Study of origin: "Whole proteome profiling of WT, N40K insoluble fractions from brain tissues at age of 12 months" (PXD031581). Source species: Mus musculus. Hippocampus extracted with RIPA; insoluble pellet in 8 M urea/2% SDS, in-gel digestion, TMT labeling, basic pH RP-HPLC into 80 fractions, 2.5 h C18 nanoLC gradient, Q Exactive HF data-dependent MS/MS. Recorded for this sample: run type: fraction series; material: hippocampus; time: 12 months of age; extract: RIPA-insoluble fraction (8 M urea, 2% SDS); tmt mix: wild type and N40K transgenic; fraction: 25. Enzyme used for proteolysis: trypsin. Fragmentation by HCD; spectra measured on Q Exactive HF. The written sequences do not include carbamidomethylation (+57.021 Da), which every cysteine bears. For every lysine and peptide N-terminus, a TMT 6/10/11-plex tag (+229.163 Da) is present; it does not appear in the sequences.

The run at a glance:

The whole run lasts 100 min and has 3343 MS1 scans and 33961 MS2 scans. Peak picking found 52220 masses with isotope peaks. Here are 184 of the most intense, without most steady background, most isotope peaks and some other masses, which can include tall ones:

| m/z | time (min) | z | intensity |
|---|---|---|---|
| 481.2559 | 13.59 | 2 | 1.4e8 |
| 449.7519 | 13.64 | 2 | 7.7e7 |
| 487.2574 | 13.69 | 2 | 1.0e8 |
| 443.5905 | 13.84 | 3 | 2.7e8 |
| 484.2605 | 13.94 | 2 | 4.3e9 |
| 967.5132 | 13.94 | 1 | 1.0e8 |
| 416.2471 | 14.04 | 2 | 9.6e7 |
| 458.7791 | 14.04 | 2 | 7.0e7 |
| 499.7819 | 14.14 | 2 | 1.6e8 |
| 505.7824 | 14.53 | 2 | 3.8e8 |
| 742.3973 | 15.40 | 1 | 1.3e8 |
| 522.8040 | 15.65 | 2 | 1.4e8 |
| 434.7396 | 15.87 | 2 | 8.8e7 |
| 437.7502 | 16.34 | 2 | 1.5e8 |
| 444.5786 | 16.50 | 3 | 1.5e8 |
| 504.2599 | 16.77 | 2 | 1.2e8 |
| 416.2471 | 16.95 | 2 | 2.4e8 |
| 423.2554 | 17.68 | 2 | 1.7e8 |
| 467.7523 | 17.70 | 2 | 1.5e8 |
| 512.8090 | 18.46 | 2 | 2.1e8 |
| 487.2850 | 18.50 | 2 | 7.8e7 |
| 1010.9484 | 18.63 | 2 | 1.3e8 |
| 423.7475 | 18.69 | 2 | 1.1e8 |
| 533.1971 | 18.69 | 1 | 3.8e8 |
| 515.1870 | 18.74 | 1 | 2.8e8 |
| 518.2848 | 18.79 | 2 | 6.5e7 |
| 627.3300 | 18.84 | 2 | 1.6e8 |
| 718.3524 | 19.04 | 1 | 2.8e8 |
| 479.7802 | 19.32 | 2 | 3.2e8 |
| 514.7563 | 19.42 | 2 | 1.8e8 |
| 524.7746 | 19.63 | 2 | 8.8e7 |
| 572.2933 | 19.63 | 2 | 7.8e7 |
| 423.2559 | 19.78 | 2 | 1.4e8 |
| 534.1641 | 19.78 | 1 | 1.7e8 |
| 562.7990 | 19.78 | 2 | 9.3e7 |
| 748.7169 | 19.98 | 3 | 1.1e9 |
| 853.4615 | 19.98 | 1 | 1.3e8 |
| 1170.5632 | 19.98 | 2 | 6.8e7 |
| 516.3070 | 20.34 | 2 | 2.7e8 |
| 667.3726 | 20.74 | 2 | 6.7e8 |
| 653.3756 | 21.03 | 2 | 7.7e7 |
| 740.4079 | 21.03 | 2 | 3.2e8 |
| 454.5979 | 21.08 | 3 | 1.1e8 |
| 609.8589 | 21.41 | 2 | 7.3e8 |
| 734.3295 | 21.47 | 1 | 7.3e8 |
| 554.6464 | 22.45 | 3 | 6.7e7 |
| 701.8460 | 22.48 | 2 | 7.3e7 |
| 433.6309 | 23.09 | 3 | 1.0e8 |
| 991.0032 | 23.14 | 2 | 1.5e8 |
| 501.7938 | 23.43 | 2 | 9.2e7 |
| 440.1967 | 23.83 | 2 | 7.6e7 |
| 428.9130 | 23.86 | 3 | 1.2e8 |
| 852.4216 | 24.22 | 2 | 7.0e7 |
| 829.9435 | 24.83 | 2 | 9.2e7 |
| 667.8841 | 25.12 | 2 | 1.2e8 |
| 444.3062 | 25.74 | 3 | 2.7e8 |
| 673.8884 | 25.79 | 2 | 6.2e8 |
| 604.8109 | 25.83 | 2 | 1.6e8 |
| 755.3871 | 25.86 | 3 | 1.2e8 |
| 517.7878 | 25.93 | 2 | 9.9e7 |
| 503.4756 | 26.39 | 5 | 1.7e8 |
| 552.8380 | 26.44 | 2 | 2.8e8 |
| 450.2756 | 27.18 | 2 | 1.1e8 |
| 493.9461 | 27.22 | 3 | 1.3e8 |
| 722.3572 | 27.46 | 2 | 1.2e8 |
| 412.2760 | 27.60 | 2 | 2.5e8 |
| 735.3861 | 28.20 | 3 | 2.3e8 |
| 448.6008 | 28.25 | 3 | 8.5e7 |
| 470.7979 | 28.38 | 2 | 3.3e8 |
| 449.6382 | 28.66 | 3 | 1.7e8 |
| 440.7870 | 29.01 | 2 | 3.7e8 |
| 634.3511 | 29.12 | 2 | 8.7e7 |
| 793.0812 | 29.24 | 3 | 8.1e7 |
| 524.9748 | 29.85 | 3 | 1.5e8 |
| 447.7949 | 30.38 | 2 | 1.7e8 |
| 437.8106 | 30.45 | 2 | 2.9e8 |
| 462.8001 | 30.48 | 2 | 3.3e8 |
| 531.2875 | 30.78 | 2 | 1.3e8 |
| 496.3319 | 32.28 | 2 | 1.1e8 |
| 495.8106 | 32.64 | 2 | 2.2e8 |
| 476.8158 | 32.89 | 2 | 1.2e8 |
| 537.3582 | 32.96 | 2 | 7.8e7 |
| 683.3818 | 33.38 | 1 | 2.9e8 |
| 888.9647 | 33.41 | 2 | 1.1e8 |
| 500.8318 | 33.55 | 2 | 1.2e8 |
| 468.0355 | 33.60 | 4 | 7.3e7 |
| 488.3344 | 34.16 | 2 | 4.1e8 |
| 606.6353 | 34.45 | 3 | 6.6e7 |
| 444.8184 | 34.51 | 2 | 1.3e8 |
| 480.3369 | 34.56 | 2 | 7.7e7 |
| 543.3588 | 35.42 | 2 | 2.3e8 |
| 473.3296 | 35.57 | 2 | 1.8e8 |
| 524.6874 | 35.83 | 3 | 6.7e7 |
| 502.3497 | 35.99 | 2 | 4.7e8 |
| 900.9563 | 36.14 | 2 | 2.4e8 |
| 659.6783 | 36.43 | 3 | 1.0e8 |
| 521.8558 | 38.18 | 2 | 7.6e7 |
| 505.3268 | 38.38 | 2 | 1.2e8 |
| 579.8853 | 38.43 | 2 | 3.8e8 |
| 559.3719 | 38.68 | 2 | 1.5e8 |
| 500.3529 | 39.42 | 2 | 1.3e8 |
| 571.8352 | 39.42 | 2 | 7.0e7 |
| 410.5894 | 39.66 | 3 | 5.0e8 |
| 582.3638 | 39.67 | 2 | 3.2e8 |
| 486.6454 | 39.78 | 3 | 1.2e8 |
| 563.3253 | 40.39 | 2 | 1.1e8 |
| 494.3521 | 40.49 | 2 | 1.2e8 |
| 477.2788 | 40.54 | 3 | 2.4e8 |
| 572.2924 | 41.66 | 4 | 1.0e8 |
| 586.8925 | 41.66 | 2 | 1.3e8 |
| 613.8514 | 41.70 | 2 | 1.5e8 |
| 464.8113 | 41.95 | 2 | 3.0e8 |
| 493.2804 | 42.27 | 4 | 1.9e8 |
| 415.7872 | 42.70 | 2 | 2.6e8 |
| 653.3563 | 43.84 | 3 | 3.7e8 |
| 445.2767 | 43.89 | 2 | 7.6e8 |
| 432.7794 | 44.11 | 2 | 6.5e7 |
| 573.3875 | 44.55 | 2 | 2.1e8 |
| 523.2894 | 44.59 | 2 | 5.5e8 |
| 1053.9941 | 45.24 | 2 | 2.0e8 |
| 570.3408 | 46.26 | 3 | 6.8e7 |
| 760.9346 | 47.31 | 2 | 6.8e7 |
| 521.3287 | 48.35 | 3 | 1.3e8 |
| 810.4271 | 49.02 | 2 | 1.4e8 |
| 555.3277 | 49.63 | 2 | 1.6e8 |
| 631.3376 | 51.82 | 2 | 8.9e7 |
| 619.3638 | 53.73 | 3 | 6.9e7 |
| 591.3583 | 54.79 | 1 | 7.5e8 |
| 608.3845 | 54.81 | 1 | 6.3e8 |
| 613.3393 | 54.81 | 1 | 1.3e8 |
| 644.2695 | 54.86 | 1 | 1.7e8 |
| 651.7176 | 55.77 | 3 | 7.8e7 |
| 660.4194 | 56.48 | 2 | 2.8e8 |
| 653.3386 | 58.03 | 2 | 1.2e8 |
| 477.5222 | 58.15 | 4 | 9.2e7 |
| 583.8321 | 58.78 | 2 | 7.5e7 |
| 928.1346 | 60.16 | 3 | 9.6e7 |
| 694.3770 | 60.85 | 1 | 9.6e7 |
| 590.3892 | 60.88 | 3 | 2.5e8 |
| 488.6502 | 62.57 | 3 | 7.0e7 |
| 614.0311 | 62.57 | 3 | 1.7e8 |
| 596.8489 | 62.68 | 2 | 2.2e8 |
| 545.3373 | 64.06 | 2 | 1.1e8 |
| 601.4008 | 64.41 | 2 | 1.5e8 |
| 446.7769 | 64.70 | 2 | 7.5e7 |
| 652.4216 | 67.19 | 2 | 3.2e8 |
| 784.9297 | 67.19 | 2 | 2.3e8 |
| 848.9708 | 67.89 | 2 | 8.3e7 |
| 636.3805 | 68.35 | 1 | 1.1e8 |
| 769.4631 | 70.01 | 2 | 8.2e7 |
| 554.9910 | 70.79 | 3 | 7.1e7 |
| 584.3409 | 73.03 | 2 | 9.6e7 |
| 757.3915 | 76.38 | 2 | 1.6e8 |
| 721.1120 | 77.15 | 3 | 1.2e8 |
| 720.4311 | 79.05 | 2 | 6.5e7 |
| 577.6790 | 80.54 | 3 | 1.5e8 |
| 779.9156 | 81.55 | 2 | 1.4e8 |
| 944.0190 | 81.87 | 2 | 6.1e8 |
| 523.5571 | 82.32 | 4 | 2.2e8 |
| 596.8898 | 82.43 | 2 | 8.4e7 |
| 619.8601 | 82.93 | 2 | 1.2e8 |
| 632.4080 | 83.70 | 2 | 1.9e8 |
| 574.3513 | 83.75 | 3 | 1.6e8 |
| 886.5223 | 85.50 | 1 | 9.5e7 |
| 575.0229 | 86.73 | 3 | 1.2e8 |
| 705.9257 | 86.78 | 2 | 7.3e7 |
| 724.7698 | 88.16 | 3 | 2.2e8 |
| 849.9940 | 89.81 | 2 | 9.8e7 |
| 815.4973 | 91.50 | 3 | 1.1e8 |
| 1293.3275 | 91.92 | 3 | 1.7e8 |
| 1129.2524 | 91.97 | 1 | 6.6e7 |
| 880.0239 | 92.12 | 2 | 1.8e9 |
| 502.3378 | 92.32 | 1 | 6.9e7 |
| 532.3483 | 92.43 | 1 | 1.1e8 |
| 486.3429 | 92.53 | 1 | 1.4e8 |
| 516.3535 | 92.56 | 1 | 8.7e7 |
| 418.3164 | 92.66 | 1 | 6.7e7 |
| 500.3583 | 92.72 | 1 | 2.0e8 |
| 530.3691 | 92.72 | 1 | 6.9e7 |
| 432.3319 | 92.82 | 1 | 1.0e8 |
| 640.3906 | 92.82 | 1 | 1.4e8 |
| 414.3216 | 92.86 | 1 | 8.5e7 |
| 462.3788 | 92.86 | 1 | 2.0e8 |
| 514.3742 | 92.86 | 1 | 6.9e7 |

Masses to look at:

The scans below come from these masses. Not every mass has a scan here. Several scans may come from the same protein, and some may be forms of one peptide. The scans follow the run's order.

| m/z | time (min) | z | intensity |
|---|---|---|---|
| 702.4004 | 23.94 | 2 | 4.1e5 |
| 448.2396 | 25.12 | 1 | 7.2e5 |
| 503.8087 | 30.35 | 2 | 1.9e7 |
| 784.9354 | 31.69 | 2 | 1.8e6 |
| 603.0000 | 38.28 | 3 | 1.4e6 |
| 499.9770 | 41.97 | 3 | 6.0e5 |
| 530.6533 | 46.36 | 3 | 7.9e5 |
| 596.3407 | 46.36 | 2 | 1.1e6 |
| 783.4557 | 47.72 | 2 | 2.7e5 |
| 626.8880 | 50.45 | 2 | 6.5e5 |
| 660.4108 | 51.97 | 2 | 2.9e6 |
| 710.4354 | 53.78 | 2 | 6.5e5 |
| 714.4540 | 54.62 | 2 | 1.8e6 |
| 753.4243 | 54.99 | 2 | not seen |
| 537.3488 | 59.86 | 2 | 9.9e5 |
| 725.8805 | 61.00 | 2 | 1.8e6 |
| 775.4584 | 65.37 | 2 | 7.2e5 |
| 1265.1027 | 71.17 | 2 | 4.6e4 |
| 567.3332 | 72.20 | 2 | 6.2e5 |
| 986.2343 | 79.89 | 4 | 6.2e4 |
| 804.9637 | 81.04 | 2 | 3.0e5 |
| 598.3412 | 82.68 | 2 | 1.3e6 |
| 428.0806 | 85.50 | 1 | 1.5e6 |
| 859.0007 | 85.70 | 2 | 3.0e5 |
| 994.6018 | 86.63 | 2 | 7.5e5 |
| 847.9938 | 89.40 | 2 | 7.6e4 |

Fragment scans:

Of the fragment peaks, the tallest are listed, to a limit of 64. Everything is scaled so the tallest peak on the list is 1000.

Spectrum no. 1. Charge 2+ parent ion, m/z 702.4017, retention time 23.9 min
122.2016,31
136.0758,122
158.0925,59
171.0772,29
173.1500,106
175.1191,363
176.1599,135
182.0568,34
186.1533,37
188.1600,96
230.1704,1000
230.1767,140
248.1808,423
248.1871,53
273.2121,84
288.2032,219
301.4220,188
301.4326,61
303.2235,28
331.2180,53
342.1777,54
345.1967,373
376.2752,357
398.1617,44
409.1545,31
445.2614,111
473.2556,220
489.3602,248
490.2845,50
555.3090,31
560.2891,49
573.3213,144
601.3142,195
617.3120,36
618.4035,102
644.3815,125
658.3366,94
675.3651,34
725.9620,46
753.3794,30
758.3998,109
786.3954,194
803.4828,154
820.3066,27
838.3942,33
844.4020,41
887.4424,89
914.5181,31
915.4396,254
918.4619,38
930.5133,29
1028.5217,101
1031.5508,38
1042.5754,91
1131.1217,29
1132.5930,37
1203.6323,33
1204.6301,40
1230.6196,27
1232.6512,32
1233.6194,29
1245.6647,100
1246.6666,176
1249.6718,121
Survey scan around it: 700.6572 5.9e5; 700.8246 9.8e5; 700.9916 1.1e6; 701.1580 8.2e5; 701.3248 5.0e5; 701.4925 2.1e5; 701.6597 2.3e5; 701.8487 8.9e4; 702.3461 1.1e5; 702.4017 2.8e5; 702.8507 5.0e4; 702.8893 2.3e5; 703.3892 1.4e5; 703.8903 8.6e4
Sequence: DQQGQELK
Probability: 0.99
Fragment matches: {"230.1704": "intact tag", "345.1967": "b1", "376.2752": "y1", "915.4396": "b6", "489.3602": "y2", "473.2556": "b2", "601.3142": "b3", "786.3954": "b5", "803.4828": "y5", "573.3213": "a3", "445.2614": "a2", "758.3998": "a5", "618.4035": "y3", "1028.5217": "b7", "658.3366": "b4", "1042.5754": "y7-NH3", "887.4424": "a6", "914.5181": "y6-NH3"}

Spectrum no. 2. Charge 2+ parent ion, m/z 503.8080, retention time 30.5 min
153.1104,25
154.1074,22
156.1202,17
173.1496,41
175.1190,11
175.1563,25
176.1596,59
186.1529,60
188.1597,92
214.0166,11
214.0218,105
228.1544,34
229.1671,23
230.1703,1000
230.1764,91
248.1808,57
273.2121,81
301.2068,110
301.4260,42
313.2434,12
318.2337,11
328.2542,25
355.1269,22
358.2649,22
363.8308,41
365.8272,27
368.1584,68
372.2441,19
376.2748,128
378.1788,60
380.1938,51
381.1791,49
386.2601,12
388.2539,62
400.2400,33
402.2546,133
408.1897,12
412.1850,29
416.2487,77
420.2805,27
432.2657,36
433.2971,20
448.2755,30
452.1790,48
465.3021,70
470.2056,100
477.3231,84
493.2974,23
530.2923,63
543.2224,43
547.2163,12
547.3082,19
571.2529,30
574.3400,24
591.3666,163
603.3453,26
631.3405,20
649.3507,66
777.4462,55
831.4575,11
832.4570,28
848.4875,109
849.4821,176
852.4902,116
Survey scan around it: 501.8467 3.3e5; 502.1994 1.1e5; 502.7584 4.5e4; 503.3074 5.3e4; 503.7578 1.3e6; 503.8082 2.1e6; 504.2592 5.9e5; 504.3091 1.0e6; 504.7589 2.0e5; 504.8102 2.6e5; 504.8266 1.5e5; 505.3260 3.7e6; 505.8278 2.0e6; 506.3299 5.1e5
Sequence: unassigned

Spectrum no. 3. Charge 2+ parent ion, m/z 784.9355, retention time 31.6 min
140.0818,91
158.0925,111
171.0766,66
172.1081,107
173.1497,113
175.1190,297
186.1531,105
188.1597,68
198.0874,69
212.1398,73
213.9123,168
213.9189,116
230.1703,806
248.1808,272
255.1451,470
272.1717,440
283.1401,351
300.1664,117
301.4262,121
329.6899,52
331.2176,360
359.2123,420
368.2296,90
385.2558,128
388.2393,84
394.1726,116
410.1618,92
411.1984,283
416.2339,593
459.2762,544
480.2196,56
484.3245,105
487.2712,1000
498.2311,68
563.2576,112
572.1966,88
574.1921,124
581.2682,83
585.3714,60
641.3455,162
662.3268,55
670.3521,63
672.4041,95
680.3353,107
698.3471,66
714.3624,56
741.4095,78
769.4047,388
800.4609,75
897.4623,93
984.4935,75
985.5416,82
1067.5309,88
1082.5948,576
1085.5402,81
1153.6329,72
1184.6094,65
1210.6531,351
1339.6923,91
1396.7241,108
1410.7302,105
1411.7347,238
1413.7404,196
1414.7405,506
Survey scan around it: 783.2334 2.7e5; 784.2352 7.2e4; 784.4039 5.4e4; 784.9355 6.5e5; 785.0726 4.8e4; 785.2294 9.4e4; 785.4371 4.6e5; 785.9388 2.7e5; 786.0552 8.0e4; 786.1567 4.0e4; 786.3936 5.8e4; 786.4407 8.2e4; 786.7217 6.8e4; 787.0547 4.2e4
Sequence: EGAPGQQSTVLPR
Probability: 0.99
Fragment matches: {"487.2712": "b3", "230.1703": "intact tag", "416.2339": "b2", "1082.5948": "y10", "459.2762": "a3", "255.1451": "y2-NH3", "272.1717": "y2", "359.2123": "b1", "769.4047": "b6", "331.2176": "a1", "283.1401": "PGQ internal", "1210.6531": "y12", "175.1190": "y1", "411.1984": "PGQQ internal", "641.3455": "b5", "385.2558": "y3", "158.0925": "y1-NH3", "484.3245": "y4", "672.4041": "y6", "897.4623": "b7", "368.2296": "y3-NH3", "1067.5309": "b9-H2O", "388.2393": "a2", "985.5416": "y9", "1085.5402": "b9", "741.4095": "a6", "984.4935": "b8", "800.4609": "y7", "1153.6329": "y11", "498.2311": "PGQQS internal", "1184.6094": "b10", "585.3714": "y5"}

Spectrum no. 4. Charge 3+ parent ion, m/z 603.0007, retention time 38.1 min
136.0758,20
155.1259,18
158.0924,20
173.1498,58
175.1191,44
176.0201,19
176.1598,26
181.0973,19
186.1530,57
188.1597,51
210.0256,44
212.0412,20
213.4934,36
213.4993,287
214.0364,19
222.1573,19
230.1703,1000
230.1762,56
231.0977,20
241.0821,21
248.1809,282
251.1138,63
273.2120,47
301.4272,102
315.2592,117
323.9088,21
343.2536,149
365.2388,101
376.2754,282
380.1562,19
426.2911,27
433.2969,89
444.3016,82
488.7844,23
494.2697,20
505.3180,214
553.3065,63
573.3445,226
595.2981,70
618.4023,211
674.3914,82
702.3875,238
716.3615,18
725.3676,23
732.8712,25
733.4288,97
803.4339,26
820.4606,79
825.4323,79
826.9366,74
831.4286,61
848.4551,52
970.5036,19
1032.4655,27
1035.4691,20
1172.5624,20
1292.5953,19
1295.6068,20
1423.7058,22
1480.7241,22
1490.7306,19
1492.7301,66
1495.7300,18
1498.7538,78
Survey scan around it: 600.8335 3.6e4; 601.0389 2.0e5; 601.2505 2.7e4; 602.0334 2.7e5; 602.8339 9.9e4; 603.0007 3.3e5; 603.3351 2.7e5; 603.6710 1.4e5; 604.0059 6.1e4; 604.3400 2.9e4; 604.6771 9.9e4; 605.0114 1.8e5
Sequence: LTEEERSDLEK
Probability: 0.99
Fragment matches: {"230.1703": "intact tag", "376.2754": "y1", "702.3875": "b4", "573.3445": "b3", "505.3180": "y2", "618.4023": "y3", "343.2536": "b1", "315.2592": "a1", "733.4288": "y4", "444.3016": "b2", "674.3914": "a4", "820.4606": "y5", "595.2981": "b8++", "553.3065": "y7++", "831.4286": "b5", "426.2911": "b2-H2O", "803.4339": "y5-NH3", "732.8712": "y10++", "488.7844": "y6++", "494.2697": "b6++", "1172.5624": "b8-NH3", "970.5036": "b6-NH3", "716.3615": "b10++"}

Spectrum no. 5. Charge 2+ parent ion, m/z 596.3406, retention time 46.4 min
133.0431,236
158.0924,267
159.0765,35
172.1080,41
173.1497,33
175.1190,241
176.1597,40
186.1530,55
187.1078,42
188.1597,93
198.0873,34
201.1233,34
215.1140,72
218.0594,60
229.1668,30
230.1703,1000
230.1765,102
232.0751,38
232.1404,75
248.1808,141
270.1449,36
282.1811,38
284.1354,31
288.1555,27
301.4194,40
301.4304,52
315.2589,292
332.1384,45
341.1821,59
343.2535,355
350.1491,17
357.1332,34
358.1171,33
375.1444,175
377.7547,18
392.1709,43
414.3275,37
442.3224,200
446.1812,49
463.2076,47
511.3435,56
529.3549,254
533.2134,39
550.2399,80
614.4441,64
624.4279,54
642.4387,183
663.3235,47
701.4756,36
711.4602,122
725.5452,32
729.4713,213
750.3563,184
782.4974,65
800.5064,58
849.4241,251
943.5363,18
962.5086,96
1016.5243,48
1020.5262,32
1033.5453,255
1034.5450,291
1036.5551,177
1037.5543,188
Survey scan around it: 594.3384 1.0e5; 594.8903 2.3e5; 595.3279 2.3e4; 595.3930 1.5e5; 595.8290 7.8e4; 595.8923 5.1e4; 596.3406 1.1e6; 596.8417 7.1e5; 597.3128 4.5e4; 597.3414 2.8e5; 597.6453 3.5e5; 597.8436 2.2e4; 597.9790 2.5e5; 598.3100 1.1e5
Sequence: LVSLSACGR
Probability: 0.99
Fragment matches: {"230.1703": "intact tag", "343.2535": "b1", "315.2589": "a1", "158.0924": "y1-NH3", "529.3549": "b3", "849.4241": "y8", "175.1190": "y1", "133.0431": "imm C(cam)", "729.4713": "b5", "442.3224": "b2", "750.3563": "y7", "642.4387": "b4", "375.1444": "y3-NH3", "711.4602": "b5-H2O", "550.2399": "y5", "232.1404": "y2", "215.1140": "y2-NH3", "782.4974": "b6-H2O", "614.4441": "a4", "218.0594": "CG internal", "800.5064": "b6", "511.3435": "b3-H2O", "624.4279": "b4-H2O", "446.1812": "y4-NH3", "463.2076": "y4", "663.3235": "y6", "392.1709": "y3", "187.1078": "VS internal", "533.2134": "y5-NH3", "232.0751": "AC internal", "414.3275": "a2", "270.1449": "SLS-H2O internal", "701.4756": "a5", "159.0765": "SA internal", "201.1233": "SL internal", "288.1555": "SLS internal"}

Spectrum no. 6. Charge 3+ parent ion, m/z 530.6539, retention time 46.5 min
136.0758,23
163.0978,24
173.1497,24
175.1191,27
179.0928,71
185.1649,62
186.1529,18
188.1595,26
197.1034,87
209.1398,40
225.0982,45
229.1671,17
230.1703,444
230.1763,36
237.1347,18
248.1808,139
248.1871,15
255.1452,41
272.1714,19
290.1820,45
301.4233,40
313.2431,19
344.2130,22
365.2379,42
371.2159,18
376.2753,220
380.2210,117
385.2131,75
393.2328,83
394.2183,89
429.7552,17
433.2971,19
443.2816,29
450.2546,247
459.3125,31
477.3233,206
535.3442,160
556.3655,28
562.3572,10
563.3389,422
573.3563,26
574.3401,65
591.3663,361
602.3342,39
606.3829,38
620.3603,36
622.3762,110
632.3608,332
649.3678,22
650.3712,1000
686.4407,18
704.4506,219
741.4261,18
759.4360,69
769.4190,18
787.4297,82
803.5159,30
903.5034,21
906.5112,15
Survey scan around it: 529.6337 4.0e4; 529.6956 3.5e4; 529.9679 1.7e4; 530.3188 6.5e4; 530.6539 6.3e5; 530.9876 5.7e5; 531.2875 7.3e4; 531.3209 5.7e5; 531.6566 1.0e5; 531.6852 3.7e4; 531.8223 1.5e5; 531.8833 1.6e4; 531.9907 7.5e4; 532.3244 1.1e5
Sequence: YGISHVINTK
Probability: 0.99
Fragment matches: {"650.3712": "b4", "230.1703": "intact tag", "563.3389": "b3", "591.3663": "y3", "632.3608": "b4-H2O", "450.2546": "b2", "376.2753": "y1", "704.4506": "y4", "477.3233": "y2", "535.3442": "a3", "622.3762": "a4", "394.2183": "b5++", "197.1034": "SH-CO internal", "393.2328": "b1", "787.4297": "b5", "385.2131": "b5-H2O++", "759.4360": "a5", "574.3401": "y3-NH3", "225.0982": "SH internal", "365.2379": "a1", "209.1398": "HV-CO internal", "459.3125": "y2-H2O", "803.5159": "y5", "573.3563": "y3-H2O", "136.0758": "imm Y", "344.2130": "y4-NH3++", "769.4190": "b5-H2O", "686.4407": "y4-H2O", "237.1347": "HV internal"}

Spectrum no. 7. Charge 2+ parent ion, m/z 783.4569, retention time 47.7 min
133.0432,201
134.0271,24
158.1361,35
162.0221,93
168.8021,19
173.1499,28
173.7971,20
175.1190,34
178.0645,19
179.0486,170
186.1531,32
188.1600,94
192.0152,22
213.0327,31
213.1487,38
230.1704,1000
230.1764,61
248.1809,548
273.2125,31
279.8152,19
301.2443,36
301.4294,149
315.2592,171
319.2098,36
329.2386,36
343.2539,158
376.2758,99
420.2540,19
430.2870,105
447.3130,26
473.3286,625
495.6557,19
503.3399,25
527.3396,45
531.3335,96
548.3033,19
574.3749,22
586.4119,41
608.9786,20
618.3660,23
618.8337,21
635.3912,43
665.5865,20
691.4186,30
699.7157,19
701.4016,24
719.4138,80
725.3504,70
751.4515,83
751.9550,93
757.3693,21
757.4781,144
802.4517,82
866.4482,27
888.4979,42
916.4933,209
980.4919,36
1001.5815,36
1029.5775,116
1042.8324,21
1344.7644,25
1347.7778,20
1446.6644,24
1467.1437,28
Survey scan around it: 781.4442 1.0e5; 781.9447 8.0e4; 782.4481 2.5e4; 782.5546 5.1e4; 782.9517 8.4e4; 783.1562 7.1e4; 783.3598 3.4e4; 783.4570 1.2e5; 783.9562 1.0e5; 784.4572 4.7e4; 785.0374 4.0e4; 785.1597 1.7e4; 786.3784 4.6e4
Sequence: LSTSTM(ox)NLPK
Probability: 0.99
Fragment matches: {"230.1704": "intact tag", "473.3286": "y2", "916.4933": "b7-CH4SO", "315.2592": "a1", "343.2539": "b1", "1029.5775": "b8-CH4SO", "430.2870": "b2", "376.2758": "y1", "531.3335": "b3", "751.9550": "prec-CH4SO++ iso1", "751.4515": "prec-CH4SO++", "802.4517": "b6-CH4SO", "719.4138": "b5", "586.4119": "y3", "980.4919": "b7", "691.4186": "a5", "866.4482": "b6", "503.3399": "a3", "701.4016": "b5-H2O", "618.3660": "b4"}

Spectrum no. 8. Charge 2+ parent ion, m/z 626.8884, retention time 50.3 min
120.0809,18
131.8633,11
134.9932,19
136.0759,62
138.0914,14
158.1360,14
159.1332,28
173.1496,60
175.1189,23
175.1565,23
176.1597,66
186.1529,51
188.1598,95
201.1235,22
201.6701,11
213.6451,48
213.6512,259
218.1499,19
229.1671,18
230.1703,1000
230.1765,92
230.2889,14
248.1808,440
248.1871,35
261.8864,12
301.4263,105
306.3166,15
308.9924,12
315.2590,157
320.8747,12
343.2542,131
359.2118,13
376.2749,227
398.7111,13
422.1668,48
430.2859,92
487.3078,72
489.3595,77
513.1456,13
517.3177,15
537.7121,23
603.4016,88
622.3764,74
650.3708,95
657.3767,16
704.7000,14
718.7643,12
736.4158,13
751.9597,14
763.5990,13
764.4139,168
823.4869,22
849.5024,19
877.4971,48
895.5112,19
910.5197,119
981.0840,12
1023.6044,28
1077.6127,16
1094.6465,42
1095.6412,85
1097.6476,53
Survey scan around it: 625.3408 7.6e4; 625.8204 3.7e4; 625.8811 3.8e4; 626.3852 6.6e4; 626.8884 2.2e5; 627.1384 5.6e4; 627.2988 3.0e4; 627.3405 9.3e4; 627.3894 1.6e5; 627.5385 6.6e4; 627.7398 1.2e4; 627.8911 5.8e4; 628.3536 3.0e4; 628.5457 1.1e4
Sequence: ISGYNIK
Probability: 0.99
Fragment matches: {"230.1703": "intact tag", "376.2749": "y1", "764.4139": "b5", "315.2590": "a1", "343.2542": "b1", "910.5197": "y6", "650.3708": "b4", "430.2859": "b2", "603.4016": "y3", "489.3595": "y2", "622.3764": "a4", "487.3078": "b3", "136.0759": "imm Y", "877.4971": "b6", "422.1668": "SGYN internal", "823.4869": "y5", "849.5024": "a6", "736.4158": "a5"}

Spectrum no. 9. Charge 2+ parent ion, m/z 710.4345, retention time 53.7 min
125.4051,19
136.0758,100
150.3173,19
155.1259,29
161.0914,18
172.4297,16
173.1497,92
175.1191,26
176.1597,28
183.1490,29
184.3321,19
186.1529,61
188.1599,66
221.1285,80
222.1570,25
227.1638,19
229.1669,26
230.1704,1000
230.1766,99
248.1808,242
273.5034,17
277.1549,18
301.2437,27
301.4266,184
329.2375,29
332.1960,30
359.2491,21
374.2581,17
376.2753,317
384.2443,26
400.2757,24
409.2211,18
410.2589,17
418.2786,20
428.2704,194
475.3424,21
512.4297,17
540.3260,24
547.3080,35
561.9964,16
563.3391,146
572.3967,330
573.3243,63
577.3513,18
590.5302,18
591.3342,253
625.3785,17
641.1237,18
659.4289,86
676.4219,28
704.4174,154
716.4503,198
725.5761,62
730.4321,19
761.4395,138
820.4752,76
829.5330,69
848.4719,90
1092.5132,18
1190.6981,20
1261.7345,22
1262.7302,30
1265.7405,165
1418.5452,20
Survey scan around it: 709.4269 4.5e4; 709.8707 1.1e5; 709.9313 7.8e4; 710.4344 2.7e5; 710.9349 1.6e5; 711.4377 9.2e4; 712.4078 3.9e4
Sequence: PTYLGSPVK
Probability: 0.99
Fragment matches: {"230.1704": "intact tag", "572.3967": "y3", "376.2753": "y1", "591.3342": "b3", "716.4503": "y5", "428.2704": "b2", "704.4174": "b4", "563.3391": "a3", "761.4395": "b5", "136.0758": "imm Y", "848.4719": "b6", "659.4289": "y4", "820.4752": "a6", "829.5330": "y6", "573.3243": "b3-H2O", "676.4219": "a4", "400.2757": "a2", "359.2491": "y1-NH3", "475.3424": "y2", "277.1549": "YL internal", "410.2589": "b2-H2O"}

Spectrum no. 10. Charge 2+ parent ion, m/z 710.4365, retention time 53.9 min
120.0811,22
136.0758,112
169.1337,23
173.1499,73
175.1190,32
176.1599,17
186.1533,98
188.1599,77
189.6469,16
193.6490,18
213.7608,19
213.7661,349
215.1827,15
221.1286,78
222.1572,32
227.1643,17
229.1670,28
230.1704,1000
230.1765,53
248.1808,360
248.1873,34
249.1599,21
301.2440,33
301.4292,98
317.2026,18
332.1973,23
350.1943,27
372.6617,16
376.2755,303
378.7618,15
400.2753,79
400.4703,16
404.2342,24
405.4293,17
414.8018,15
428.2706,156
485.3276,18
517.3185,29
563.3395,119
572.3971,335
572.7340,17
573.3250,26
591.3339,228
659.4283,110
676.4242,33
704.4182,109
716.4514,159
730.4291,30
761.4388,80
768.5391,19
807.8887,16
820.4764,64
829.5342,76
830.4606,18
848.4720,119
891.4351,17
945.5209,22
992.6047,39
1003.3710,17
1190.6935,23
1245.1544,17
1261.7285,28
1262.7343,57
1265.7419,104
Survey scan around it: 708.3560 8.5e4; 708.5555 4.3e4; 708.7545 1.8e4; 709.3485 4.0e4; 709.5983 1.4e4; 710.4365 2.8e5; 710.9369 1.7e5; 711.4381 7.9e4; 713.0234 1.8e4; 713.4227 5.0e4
Same precursor as scan 9 and at about the same time. Shared peaks include scan 9's b4, b5, b6, y1, y3, y4, y5 and y6.
Sequence: PTYLGSPVK
Probability: 0.99
Fragment matches: {"230.1704": "intact tag", "572.3971": "y3", "376.2755": "y1", "591.3339": "b3", "716.4514": "y5", "428.2706": "b2", "563.3395": "a3", "848.4720": "b6", "136.0758": "imm Y", "659.4283": "y4", "704.4182": "b4", "761.4388": "b5", "400.2753": "a2", "829.5342": "y6", "820.4764": "a6", "992.6047": "y7", "676.4242": "a4", "573.3250": "b3-H2O", "945.5209": "b7", "830.4606": "b6-H2O"}

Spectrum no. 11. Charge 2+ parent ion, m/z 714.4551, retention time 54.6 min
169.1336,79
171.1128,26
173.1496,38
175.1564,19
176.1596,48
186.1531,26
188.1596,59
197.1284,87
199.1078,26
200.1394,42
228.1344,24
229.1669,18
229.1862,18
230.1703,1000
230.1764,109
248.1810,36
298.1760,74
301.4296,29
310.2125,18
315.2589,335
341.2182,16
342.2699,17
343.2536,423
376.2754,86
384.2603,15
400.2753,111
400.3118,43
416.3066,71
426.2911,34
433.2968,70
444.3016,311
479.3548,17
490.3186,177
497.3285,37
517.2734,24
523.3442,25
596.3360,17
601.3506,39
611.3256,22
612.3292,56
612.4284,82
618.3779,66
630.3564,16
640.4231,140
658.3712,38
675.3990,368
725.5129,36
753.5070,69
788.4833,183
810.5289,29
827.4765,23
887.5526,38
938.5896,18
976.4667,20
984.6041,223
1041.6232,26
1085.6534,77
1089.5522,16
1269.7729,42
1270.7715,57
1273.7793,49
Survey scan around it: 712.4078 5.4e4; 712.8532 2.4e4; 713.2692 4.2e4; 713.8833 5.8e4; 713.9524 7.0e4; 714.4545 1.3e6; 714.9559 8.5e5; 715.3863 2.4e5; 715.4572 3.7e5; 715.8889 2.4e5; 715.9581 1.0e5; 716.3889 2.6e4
Sequence: ITPVIGQGGK
Probability: 0.99
Fragment matches: {"230.1703": "intact tag", "343.2536": "b1", "675.3990": "y5", "315.2589": "a1", "444.3016": "b2", "984.6041": "y8", "788.4833": "y6", "490.3186": "y3", "640.4231": "b4", "197.1284": "PV internal", "376.2754": "y1", "612.4284": "a4", "169.1336": "PV-CO internal", "1085.6534": "y9", "298.1760": "TPV internal", "416.3066": "a2", "433.2968": "y2", "753.5070": "b5", "618.3779": "y4", "601.3506": "y4-NH3", "887.5526": "y7", "658.3712": "y5-NH3", "725.5129": "a5", "426.2911": "b2-H2O", "810.5289": "b6", "171.1128": "IG internal", "199.1078": "TP internal", "523.3442": "b3-H2O", "938.5896": "b7", "310.2125": "PVI internal"}

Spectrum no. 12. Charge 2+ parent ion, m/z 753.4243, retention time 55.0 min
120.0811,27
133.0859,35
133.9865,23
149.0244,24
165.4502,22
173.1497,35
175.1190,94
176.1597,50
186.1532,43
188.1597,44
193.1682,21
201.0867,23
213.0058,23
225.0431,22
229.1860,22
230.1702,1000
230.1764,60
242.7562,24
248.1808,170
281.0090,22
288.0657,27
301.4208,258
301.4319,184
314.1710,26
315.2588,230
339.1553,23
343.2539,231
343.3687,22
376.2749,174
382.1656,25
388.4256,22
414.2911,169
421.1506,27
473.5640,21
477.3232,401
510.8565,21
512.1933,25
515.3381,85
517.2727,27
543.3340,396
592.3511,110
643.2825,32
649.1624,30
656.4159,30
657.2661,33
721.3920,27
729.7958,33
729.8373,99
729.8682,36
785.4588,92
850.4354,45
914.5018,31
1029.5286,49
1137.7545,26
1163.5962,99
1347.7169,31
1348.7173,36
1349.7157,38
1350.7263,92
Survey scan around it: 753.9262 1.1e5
Sequence: IAEIEEDTK
Probability: 0.90
Fragment matches: {"230.1702": "intact tag", "477.3232": "y2", "543.3340": "b3", "343.2539": "b1", "315.2588": "a1", "376.2749": "y1", "414.2911": "b2", "592.3511": "y3", "1163.5962": "y8", "785.4588": "b5", "515.3381": "a3", "1029.5286": "b7", "850.4354": "y5", "914.5018": "b6", "656.4159": "b4", "721.3920": "y4", "314.1710": "AEI internal", "201.0867": "AE internal"}

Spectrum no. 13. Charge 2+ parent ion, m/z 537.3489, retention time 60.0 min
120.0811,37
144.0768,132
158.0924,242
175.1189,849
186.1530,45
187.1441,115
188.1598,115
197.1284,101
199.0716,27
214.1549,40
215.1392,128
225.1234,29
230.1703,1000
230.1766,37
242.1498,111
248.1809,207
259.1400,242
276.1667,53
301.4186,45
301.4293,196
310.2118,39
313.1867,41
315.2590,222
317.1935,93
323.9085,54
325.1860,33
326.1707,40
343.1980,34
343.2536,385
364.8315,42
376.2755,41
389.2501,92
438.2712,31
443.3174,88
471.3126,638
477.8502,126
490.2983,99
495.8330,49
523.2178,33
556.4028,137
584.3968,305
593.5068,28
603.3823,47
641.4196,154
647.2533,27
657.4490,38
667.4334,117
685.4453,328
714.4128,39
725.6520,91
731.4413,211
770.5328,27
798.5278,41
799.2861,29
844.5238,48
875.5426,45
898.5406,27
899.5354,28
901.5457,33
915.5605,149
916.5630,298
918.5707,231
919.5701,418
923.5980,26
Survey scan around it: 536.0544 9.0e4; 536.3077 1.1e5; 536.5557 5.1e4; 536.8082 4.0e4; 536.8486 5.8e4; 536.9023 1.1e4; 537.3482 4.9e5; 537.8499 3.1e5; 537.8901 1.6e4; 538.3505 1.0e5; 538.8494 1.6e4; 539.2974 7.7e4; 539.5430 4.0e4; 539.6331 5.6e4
Sequence: LQITLTR
Probability: 0.99
Fragment matches: {"230.1703": "intact tag", "175.1189": "y1", "471.3126": "b2", "343.2536": "b1", "685.4453": "b4", "584.3968": "b3", "158.0924": "y1-NH3", "259.1400": "y2-NH3", "315.2590": "a1", "731.4413": "y6", "556.4028": "a3", "215.1392": "IT internal", "667.4334": "b4-H2O", "187.1441": "IT-CO internal", "242.1498": "QI internal", "197.1284": "IT-H2O internal", "490.2983": "y4", "389.2501": "y3", "443.3174": "a2", "276.1667": "y2", "603.3823": "y5", "798.5278": "b5", "214.1549": "QI-CO internal", "714.4128": "y6-NH3", "657.4490": "a4", "343.1980": "QIT internal", "325.1860": "QIT-H2O internal", "770.5328": "a5"}

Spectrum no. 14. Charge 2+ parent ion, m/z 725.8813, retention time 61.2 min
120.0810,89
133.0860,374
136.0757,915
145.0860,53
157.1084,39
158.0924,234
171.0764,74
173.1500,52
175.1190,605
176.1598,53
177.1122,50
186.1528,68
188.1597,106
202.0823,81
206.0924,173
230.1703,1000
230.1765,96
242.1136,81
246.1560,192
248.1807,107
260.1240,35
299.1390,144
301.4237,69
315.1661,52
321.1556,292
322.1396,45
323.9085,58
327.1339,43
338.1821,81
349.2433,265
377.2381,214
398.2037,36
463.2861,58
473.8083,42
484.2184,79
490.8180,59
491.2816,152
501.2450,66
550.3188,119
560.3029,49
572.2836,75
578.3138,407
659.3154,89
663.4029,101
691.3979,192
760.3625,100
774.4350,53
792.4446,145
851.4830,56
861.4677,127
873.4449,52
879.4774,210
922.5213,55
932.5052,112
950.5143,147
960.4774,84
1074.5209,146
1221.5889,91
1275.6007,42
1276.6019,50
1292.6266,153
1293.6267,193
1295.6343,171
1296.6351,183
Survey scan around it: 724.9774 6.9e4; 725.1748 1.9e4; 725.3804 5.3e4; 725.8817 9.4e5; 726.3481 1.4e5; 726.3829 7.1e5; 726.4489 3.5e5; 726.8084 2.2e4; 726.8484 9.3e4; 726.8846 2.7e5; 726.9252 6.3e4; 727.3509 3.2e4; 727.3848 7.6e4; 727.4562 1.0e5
Sequence: FNSITSAYYR
Probability: 0.99
Fragment matches: {"230.1703": "intact tag", "136.0757": "imm Y", "175.1190": "y1", "578.3138": "b3", "321.1556": "y2-NH3", "349.2433": "a1", "158.0924": "y1-NH3", "377.2381": "b1", "879.4774": "b6", "691.3979": "b4", "491.2816": "b2", "950.5143": "b7", "1074.5209": "y9", "792.4446": "b5", "299.1390": "YY-CO internal", "861.4677": "b6-H2O", "550.3188": "a3", "932.5052": "b7-H2O", "663.4029": "a4", "760.3625": "y6", "120.0810": "imm F", "659.3154": "y5", "960.4774": "y8", "338.1821": "y2", "202.0823": "NS internal", "242.1136": "TSA-H2O internal", "484.2184": "y3-NH3", "572.2836": "y4", "501.2450": "y3", "463.2861": "a2", "851.4830": "a6", "922.5213": "a7", "774.4350": "b5-H2O", "315.1661": "NSI internal", "873.4449": "y7", "560.3029": "b3-H2O", "322.1396": "SAY internal", "327.1339": "YY internal", "157.1084": "y1-H2O", "260.1240": "TSA internal"}

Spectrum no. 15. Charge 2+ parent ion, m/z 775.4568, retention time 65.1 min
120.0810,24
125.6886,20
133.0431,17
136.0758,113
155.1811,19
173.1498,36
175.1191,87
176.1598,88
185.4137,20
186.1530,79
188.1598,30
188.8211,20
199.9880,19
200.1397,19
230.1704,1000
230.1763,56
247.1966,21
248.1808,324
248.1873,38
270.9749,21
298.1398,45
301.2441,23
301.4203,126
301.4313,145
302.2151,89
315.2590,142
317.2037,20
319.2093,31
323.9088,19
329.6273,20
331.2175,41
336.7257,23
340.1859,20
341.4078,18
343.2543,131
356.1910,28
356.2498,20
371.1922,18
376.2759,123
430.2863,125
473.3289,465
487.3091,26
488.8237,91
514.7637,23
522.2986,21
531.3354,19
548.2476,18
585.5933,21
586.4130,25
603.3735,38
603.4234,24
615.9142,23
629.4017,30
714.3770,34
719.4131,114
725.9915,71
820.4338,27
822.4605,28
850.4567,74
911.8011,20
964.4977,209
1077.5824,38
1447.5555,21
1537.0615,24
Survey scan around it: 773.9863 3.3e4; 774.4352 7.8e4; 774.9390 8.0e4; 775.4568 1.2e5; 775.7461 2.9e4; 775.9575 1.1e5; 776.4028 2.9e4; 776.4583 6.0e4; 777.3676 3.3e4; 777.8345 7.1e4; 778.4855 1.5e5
Compared with scan 7, the neutral mass is about 16.00 Da lighter. The peaks in common include scan 7's b1, b2, b3, b5, y1, y2 and y3. Shifted by that mass: scan 7's b6 to 850.4567, b7 to 964.4977.
Sequence: LSTSTMNLPK
Probability: 0.99
Fragment matches: {"230.1704": "intact tag", "473.3289": "y2", "964.4977": "b7", "315.2590": "a1", "343.2543": "b1", "430.2863": "b2", "376.2759": "y1", "719.4131": "b5", "850.4567": "b6", "1077.5824": "b8", "822.4605": "a6", "586.4130": "y3", "531.3354": "b3"}

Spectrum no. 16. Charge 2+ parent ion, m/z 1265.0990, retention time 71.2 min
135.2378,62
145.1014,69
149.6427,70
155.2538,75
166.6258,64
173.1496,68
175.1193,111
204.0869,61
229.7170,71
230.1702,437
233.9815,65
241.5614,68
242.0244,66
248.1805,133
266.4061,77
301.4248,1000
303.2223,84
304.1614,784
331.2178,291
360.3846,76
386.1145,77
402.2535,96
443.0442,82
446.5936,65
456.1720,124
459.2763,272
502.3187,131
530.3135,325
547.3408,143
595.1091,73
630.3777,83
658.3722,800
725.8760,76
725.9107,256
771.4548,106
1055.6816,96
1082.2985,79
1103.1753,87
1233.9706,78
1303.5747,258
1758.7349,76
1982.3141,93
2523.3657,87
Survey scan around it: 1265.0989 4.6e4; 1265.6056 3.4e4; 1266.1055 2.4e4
Sequence: TAGAQLPGGEDAACGPWLEDER
Probability: 0.90
Fragment matches: {"658.3722": "b5", "304.1614": "y2", "230.1702": "intact tag", "530.3135": "b4", "331.2178": "b1", "459.2763": "b3", "1303.5747": "y11", "502.3187": "a4", "456.1720": "PGGED internal", "175.1193": "y1", "771.4548": "b6", "402.2535": "b2", "303.2223": "a1", "630.3777": "a5", "1758.7349": "y16"}

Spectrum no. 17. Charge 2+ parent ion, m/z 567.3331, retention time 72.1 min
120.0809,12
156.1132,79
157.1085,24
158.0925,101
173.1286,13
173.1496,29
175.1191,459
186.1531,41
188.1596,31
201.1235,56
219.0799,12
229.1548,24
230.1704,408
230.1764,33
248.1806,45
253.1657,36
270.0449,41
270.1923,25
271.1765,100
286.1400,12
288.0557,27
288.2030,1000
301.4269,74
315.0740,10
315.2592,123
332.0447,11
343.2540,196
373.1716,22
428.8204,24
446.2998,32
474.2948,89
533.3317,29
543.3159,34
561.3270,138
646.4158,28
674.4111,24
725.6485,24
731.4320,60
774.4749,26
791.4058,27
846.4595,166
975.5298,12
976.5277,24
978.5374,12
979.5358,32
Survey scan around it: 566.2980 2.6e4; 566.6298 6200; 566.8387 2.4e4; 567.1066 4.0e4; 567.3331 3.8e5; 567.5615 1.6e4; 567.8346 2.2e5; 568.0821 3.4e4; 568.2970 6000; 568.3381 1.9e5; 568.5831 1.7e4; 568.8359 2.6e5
Sequence: LMSLGDIR
Probability: 0.99
Fragment matches: {"288.2030": "y2", "175.1191": "y1", "230.1704": "intact tag", "343.2540": "b1", "846.4595": "b6", "561.3270": "b3", "315.2592": "a1", "158.0925": "y1-NH3", "271.1765": "y2-NH3", "474.2948": "b2", "731.4320": "b5", "201.1235": "SL internal", "543.3159": "b3-H2O", "446.2998": "a2", "533.3317": "a3", "646.4158": "a4", "791.4058": "y7", "270.1923": "y2-H2O", "674.4111": "b4", "157.1085": "y1-H2O", "373.1716": "SLGD internal", "173.1286": "SL-CO internal", "286.1400": "LGD internal", "219.0799": "MS internal"}

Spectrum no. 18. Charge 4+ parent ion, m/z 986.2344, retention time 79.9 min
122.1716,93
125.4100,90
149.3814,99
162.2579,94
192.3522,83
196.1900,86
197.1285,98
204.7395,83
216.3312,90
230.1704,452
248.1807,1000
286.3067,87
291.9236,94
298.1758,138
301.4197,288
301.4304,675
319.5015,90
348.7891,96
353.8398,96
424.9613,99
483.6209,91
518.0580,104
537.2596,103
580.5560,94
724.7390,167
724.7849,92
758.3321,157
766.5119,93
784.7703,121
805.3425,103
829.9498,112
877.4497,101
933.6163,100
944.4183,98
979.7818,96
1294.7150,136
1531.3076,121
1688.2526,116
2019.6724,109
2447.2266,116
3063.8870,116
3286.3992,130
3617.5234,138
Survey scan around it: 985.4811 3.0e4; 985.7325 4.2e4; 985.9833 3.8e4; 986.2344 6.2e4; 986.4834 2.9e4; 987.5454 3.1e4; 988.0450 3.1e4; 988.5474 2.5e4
Sequence: unidentified

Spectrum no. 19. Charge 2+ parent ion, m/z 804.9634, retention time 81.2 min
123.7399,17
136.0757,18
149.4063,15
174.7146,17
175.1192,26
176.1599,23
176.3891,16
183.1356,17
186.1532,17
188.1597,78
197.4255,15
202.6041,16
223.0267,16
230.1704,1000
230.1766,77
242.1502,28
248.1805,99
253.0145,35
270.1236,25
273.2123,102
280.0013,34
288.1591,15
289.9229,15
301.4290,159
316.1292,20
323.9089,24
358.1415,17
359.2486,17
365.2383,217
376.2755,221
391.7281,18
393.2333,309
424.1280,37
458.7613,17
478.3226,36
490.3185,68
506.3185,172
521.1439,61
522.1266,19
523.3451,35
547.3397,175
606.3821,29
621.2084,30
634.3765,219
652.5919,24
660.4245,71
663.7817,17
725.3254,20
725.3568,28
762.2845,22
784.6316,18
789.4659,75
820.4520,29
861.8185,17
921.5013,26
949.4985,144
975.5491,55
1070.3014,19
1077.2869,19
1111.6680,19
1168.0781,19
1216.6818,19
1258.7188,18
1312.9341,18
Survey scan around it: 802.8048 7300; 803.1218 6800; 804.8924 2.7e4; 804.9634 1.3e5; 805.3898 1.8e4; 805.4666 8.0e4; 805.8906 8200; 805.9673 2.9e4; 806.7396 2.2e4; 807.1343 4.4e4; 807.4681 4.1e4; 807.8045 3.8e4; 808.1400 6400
Sequence: YLQWEIGNK
Probability: 0.99
Fragment matches: {"230.1704": "intact tag", "393.2333": "b1", "376.2755": "y1", "634.3765": "b3", "365.2383": "a1", "547.3397": "y3", "506.3185": "b2", "949.4985": "b5", "789.4659": "y5", "660.4245": "y4", "490.3185": "y2", "975.5491": "y6", "478.3226": "a2", "820.4520": "b4", "606.3821": "a3", "242.1502": "LQ internal", "921.5013": "a5", "316.1292": "WE internal", "1216.6818": "y8", "136.0757": "imm Y", "359.2486": "y1-NH3"}

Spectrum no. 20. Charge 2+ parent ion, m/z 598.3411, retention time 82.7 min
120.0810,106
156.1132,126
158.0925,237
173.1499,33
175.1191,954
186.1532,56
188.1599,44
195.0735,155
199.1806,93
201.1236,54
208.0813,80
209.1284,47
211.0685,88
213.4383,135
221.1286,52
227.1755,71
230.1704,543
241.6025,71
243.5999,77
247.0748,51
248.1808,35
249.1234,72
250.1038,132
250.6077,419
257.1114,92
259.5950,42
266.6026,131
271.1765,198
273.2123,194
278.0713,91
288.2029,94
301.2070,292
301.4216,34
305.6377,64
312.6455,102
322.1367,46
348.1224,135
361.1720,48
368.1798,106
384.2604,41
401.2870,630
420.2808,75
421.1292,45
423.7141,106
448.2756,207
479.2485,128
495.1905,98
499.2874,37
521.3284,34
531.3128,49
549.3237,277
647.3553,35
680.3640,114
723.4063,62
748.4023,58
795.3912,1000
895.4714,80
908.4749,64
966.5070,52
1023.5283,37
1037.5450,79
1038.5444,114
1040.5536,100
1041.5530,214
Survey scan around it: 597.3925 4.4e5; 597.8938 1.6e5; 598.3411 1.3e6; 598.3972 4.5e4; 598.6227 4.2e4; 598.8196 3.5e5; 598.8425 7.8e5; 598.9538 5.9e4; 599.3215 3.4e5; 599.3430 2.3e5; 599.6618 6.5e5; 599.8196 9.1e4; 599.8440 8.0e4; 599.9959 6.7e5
Sequence: AFTMDILR
Probability: 0.99
Fragment matches: {"795.3912": "b5", "175.1191": "y1", "401.2870": "y3", "230.1704": "intact tag", "301.2070": "b1", "549.3237": "b3", "158.0925": "y1-NH3", "448.2756": "b2", "271.1765": "y2-NH3", "273.2123": "a1", "348.1224": "TMD internal", "680.3640": "b4", "120.0810": "imm F", "495.1905": "FTMD internal", "288.2029": "y2", "199.1806": "IL-CO internal", "895.4714": "y7", "420.2808": "a2", "249.1234": "FT internal", "227.1755": "IL internal", "908.4749": "b6", "748.4023": "y6", "221.1286": "FT-CO internal", "247.0748": "MD internal", "531.3128": "b3-H2O", "384.2604": "y3-NH3", "499.2874": "y4-NH3", "647.3553": "y5", "521.3284": "a3"}

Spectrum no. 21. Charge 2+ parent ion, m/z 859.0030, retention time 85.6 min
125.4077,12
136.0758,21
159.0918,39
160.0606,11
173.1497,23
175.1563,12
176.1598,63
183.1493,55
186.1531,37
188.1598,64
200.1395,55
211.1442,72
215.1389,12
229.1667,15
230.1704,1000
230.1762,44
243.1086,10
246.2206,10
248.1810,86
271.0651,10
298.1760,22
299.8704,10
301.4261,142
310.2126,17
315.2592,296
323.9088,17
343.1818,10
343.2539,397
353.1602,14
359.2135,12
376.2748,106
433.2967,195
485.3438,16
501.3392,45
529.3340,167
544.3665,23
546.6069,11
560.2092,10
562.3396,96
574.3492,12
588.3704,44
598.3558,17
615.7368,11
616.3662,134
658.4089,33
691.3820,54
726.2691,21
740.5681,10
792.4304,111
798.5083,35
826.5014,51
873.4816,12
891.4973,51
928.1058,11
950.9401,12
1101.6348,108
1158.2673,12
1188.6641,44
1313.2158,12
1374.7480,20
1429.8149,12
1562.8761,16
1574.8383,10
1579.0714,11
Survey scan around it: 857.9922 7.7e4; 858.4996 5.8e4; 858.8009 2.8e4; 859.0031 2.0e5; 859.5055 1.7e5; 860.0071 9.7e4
Sequence: IWSPLVTEEGK
Probability: 0.99
Fragment matches: {"230.1704": "intact tag", "343.2539": "b1", "315.2592": "a1", "433.2967": "y2", "529.3340": "b2", "616.3662": "b3", "792.4304": "y5", "1101.6348": "y8", "376.2748": "y1", "562.3396": "y3", "211.1442": "PL internal", "183.1493": "PL-CO internal", "691.3820": "y4", "826.5014": "b5", "891.4973": "y6", "501.3392": "a2", "1188.6641": "y9", "588.3704": "a3", "159.0918": "imm W", "798.5083": "a5", "298.1760": "SPL internal", "1374.7480": "y10", "598.3558": "b3-H2O", "310.2126": "PLV internal", "873.4816": "y6-H2O"}

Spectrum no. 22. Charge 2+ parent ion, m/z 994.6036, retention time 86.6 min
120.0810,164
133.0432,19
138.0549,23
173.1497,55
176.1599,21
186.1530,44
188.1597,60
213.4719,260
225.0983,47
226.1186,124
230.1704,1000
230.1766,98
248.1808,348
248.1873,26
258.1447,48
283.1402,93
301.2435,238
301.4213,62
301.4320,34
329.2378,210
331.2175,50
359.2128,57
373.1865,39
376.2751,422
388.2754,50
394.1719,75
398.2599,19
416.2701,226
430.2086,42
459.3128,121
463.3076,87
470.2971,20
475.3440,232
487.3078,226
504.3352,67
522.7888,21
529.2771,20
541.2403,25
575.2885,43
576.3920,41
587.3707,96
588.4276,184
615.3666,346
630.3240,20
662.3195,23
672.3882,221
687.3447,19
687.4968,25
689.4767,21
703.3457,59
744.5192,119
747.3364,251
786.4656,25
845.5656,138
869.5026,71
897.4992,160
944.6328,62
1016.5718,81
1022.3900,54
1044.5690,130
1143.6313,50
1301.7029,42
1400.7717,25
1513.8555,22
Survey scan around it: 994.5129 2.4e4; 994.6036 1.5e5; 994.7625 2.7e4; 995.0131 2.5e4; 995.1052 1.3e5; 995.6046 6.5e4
Sequence: VSAQGPQFVTGVIVK
Probability: 0.99
Fragment matches: {"230.1704": "intact tag", "376.2751": "y1", "615.3666": "b4", "301.2435": "a1", "475.3440": "y2", "487.3078": "b3", "416.2701": "b2", "672.3882": "b5", "329.2378": "b1", "588.4276": "y3", "120.0810": "imm F", "897.4992": "b7", "845.5656": "y6", "1044.5690": "b8", "226.1186": "PQ internal", "459.3128": "a3", "744.5192": "y5", "587.3707": "a4", "283.1402": "QGP internal", "1016.5718": "a8", "869.5026": "a7", "944.6328": "y7", "388.2754": "a2", "1143.6313": "b9", "258.1447": "VTG internal", "430.2086": "GPQF internal", "1301.7029": "b11", "373.1865": "PQF internal", "687.4968": "y4", "1400.7717": "b12", "1513.8555": "b13", "630.3240": "PQFVTG internal", "398.2599": "b2-H2O"}

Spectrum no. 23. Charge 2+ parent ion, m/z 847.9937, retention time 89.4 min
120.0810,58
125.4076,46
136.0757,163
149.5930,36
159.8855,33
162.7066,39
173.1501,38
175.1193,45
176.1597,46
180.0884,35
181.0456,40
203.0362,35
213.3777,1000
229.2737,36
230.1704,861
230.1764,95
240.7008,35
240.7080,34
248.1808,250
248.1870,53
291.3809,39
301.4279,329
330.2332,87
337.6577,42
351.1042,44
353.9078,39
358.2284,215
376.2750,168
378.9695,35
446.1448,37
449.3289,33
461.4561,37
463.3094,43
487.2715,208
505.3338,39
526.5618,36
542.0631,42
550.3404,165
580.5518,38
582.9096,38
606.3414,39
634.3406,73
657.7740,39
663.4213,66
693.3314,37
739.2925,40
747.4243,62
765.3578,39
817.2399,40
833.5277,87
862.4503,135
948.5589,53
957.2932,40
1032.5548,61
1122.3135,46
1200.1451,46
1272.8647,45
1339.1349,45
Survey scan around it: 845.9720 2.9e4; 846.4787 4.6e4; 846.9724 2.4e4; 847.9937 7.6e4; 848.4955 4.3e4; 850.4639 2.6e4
Sequence: QEFIDGILSSK
Probability: 0.99
Fragment matches: {"230.1704": "intact tag", "358.2284": "b1", "487.2715": "b2", "376.2750": "y1", "550.3404": "y3", "862.4503": "b5", "833.5277": "y6", "330.2332": "a1", "634.3406": "b3", "663.4213": "y4", "747.4243": "b4", "1032.5548": "b7", "120.0810": "imm F", "948.5589": "y7", "463.3094": "y2", "606.3414": "a3"}

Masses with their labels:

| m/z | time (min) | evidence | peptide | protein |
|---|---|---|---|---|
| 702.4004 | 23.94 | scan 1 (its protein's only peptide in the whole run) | DQQGQELK | Oxr1 (rests on one peptide) |
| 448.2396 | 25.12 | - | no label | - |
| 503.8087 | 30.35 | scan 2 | no label | - |
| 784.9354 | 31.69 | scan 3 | EGAPGQQSTVLPR | Map7d2 |
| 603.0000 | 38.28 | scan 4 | LTEEERSDLEK | Dst |
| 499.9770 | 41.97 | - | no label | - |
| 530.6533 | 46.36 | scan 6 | YGISHVINTK | Frmpd4 |
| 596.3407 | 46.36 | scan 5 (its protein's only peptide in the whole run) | LVSLSACGR | Neurl4 (rests on one peptide) |
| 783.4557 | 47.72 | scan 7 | LSTSTM(ox)NLPK | Map7d2 |
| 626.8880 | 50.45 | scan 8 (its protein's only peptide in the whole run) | ISGYNIK | Ubr1 (rests on one peptide) |
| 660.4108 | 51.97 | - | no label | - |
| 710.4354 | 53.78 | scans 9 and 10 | PTYLGSPVK | Map7d2 |
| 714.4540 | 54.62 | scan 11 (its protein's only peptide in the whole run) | ITPVIGQGGK | Pde8b (rests on one peptide) |
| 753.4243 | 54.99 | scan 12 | IAEIEEDTK | Frmpd4 |
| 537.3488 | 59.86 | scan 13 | LQITLTR | Dst |
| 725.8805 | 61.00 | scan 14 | FNSITSAYYR | Rab12 |
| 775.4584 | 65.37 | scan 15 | LSTSTMNLPK | Map7d2 |
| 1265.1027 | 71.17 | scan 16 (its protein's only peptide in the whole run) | TAGAQLPGGEDAACGPWLEDER | Predicted gene 7694 (J3QNH8) (rests on one peptide) |
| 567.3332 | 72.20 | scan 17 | LMSLGDIR | Dst |
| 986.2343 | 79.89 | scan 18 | no label | - |
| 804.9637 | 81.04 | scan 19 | YLQWEIGNK | Trmt10c |
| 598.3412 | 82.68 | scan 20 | AFTMDILR | Dst |
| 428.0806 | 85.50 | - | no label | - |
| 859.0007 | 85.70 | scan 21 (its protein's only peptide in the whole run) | IWSPLVTEEGK | Pdlim1 (rests on one peptide) |
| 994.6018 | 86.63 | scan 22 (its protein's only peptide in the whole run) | VSAQGPQFVTGVIVK | Larp7 (rests on one peptide) |
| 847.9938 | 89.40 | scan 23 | QEFIDGILSSK | Dst |

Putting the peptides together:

- Scans 3, 7, 9, 10 and 15: 3 peptides of MAP7 domain-containing protein 2 (Map7d2, A2AG50). These scans cover residues 219-228, 352-360 and 386-398 of its 781 residues.
- Scans 4, 13, 17, 20 and 23: 5 peptides of Dystonin (Dst, Q91ZU6). These scans cover residues 1505-1515, 4083-4089, 5673-5680, 5695-5702 and 7042-7052 of its 7393 residues.
- Scans 6 and 12: 2 peptides of FERM and PDZ domain-containing protein 4 (Frmpd4, A2AFR3). These scans cover residues 445-454 and 1052-1060 of its 1320 residues.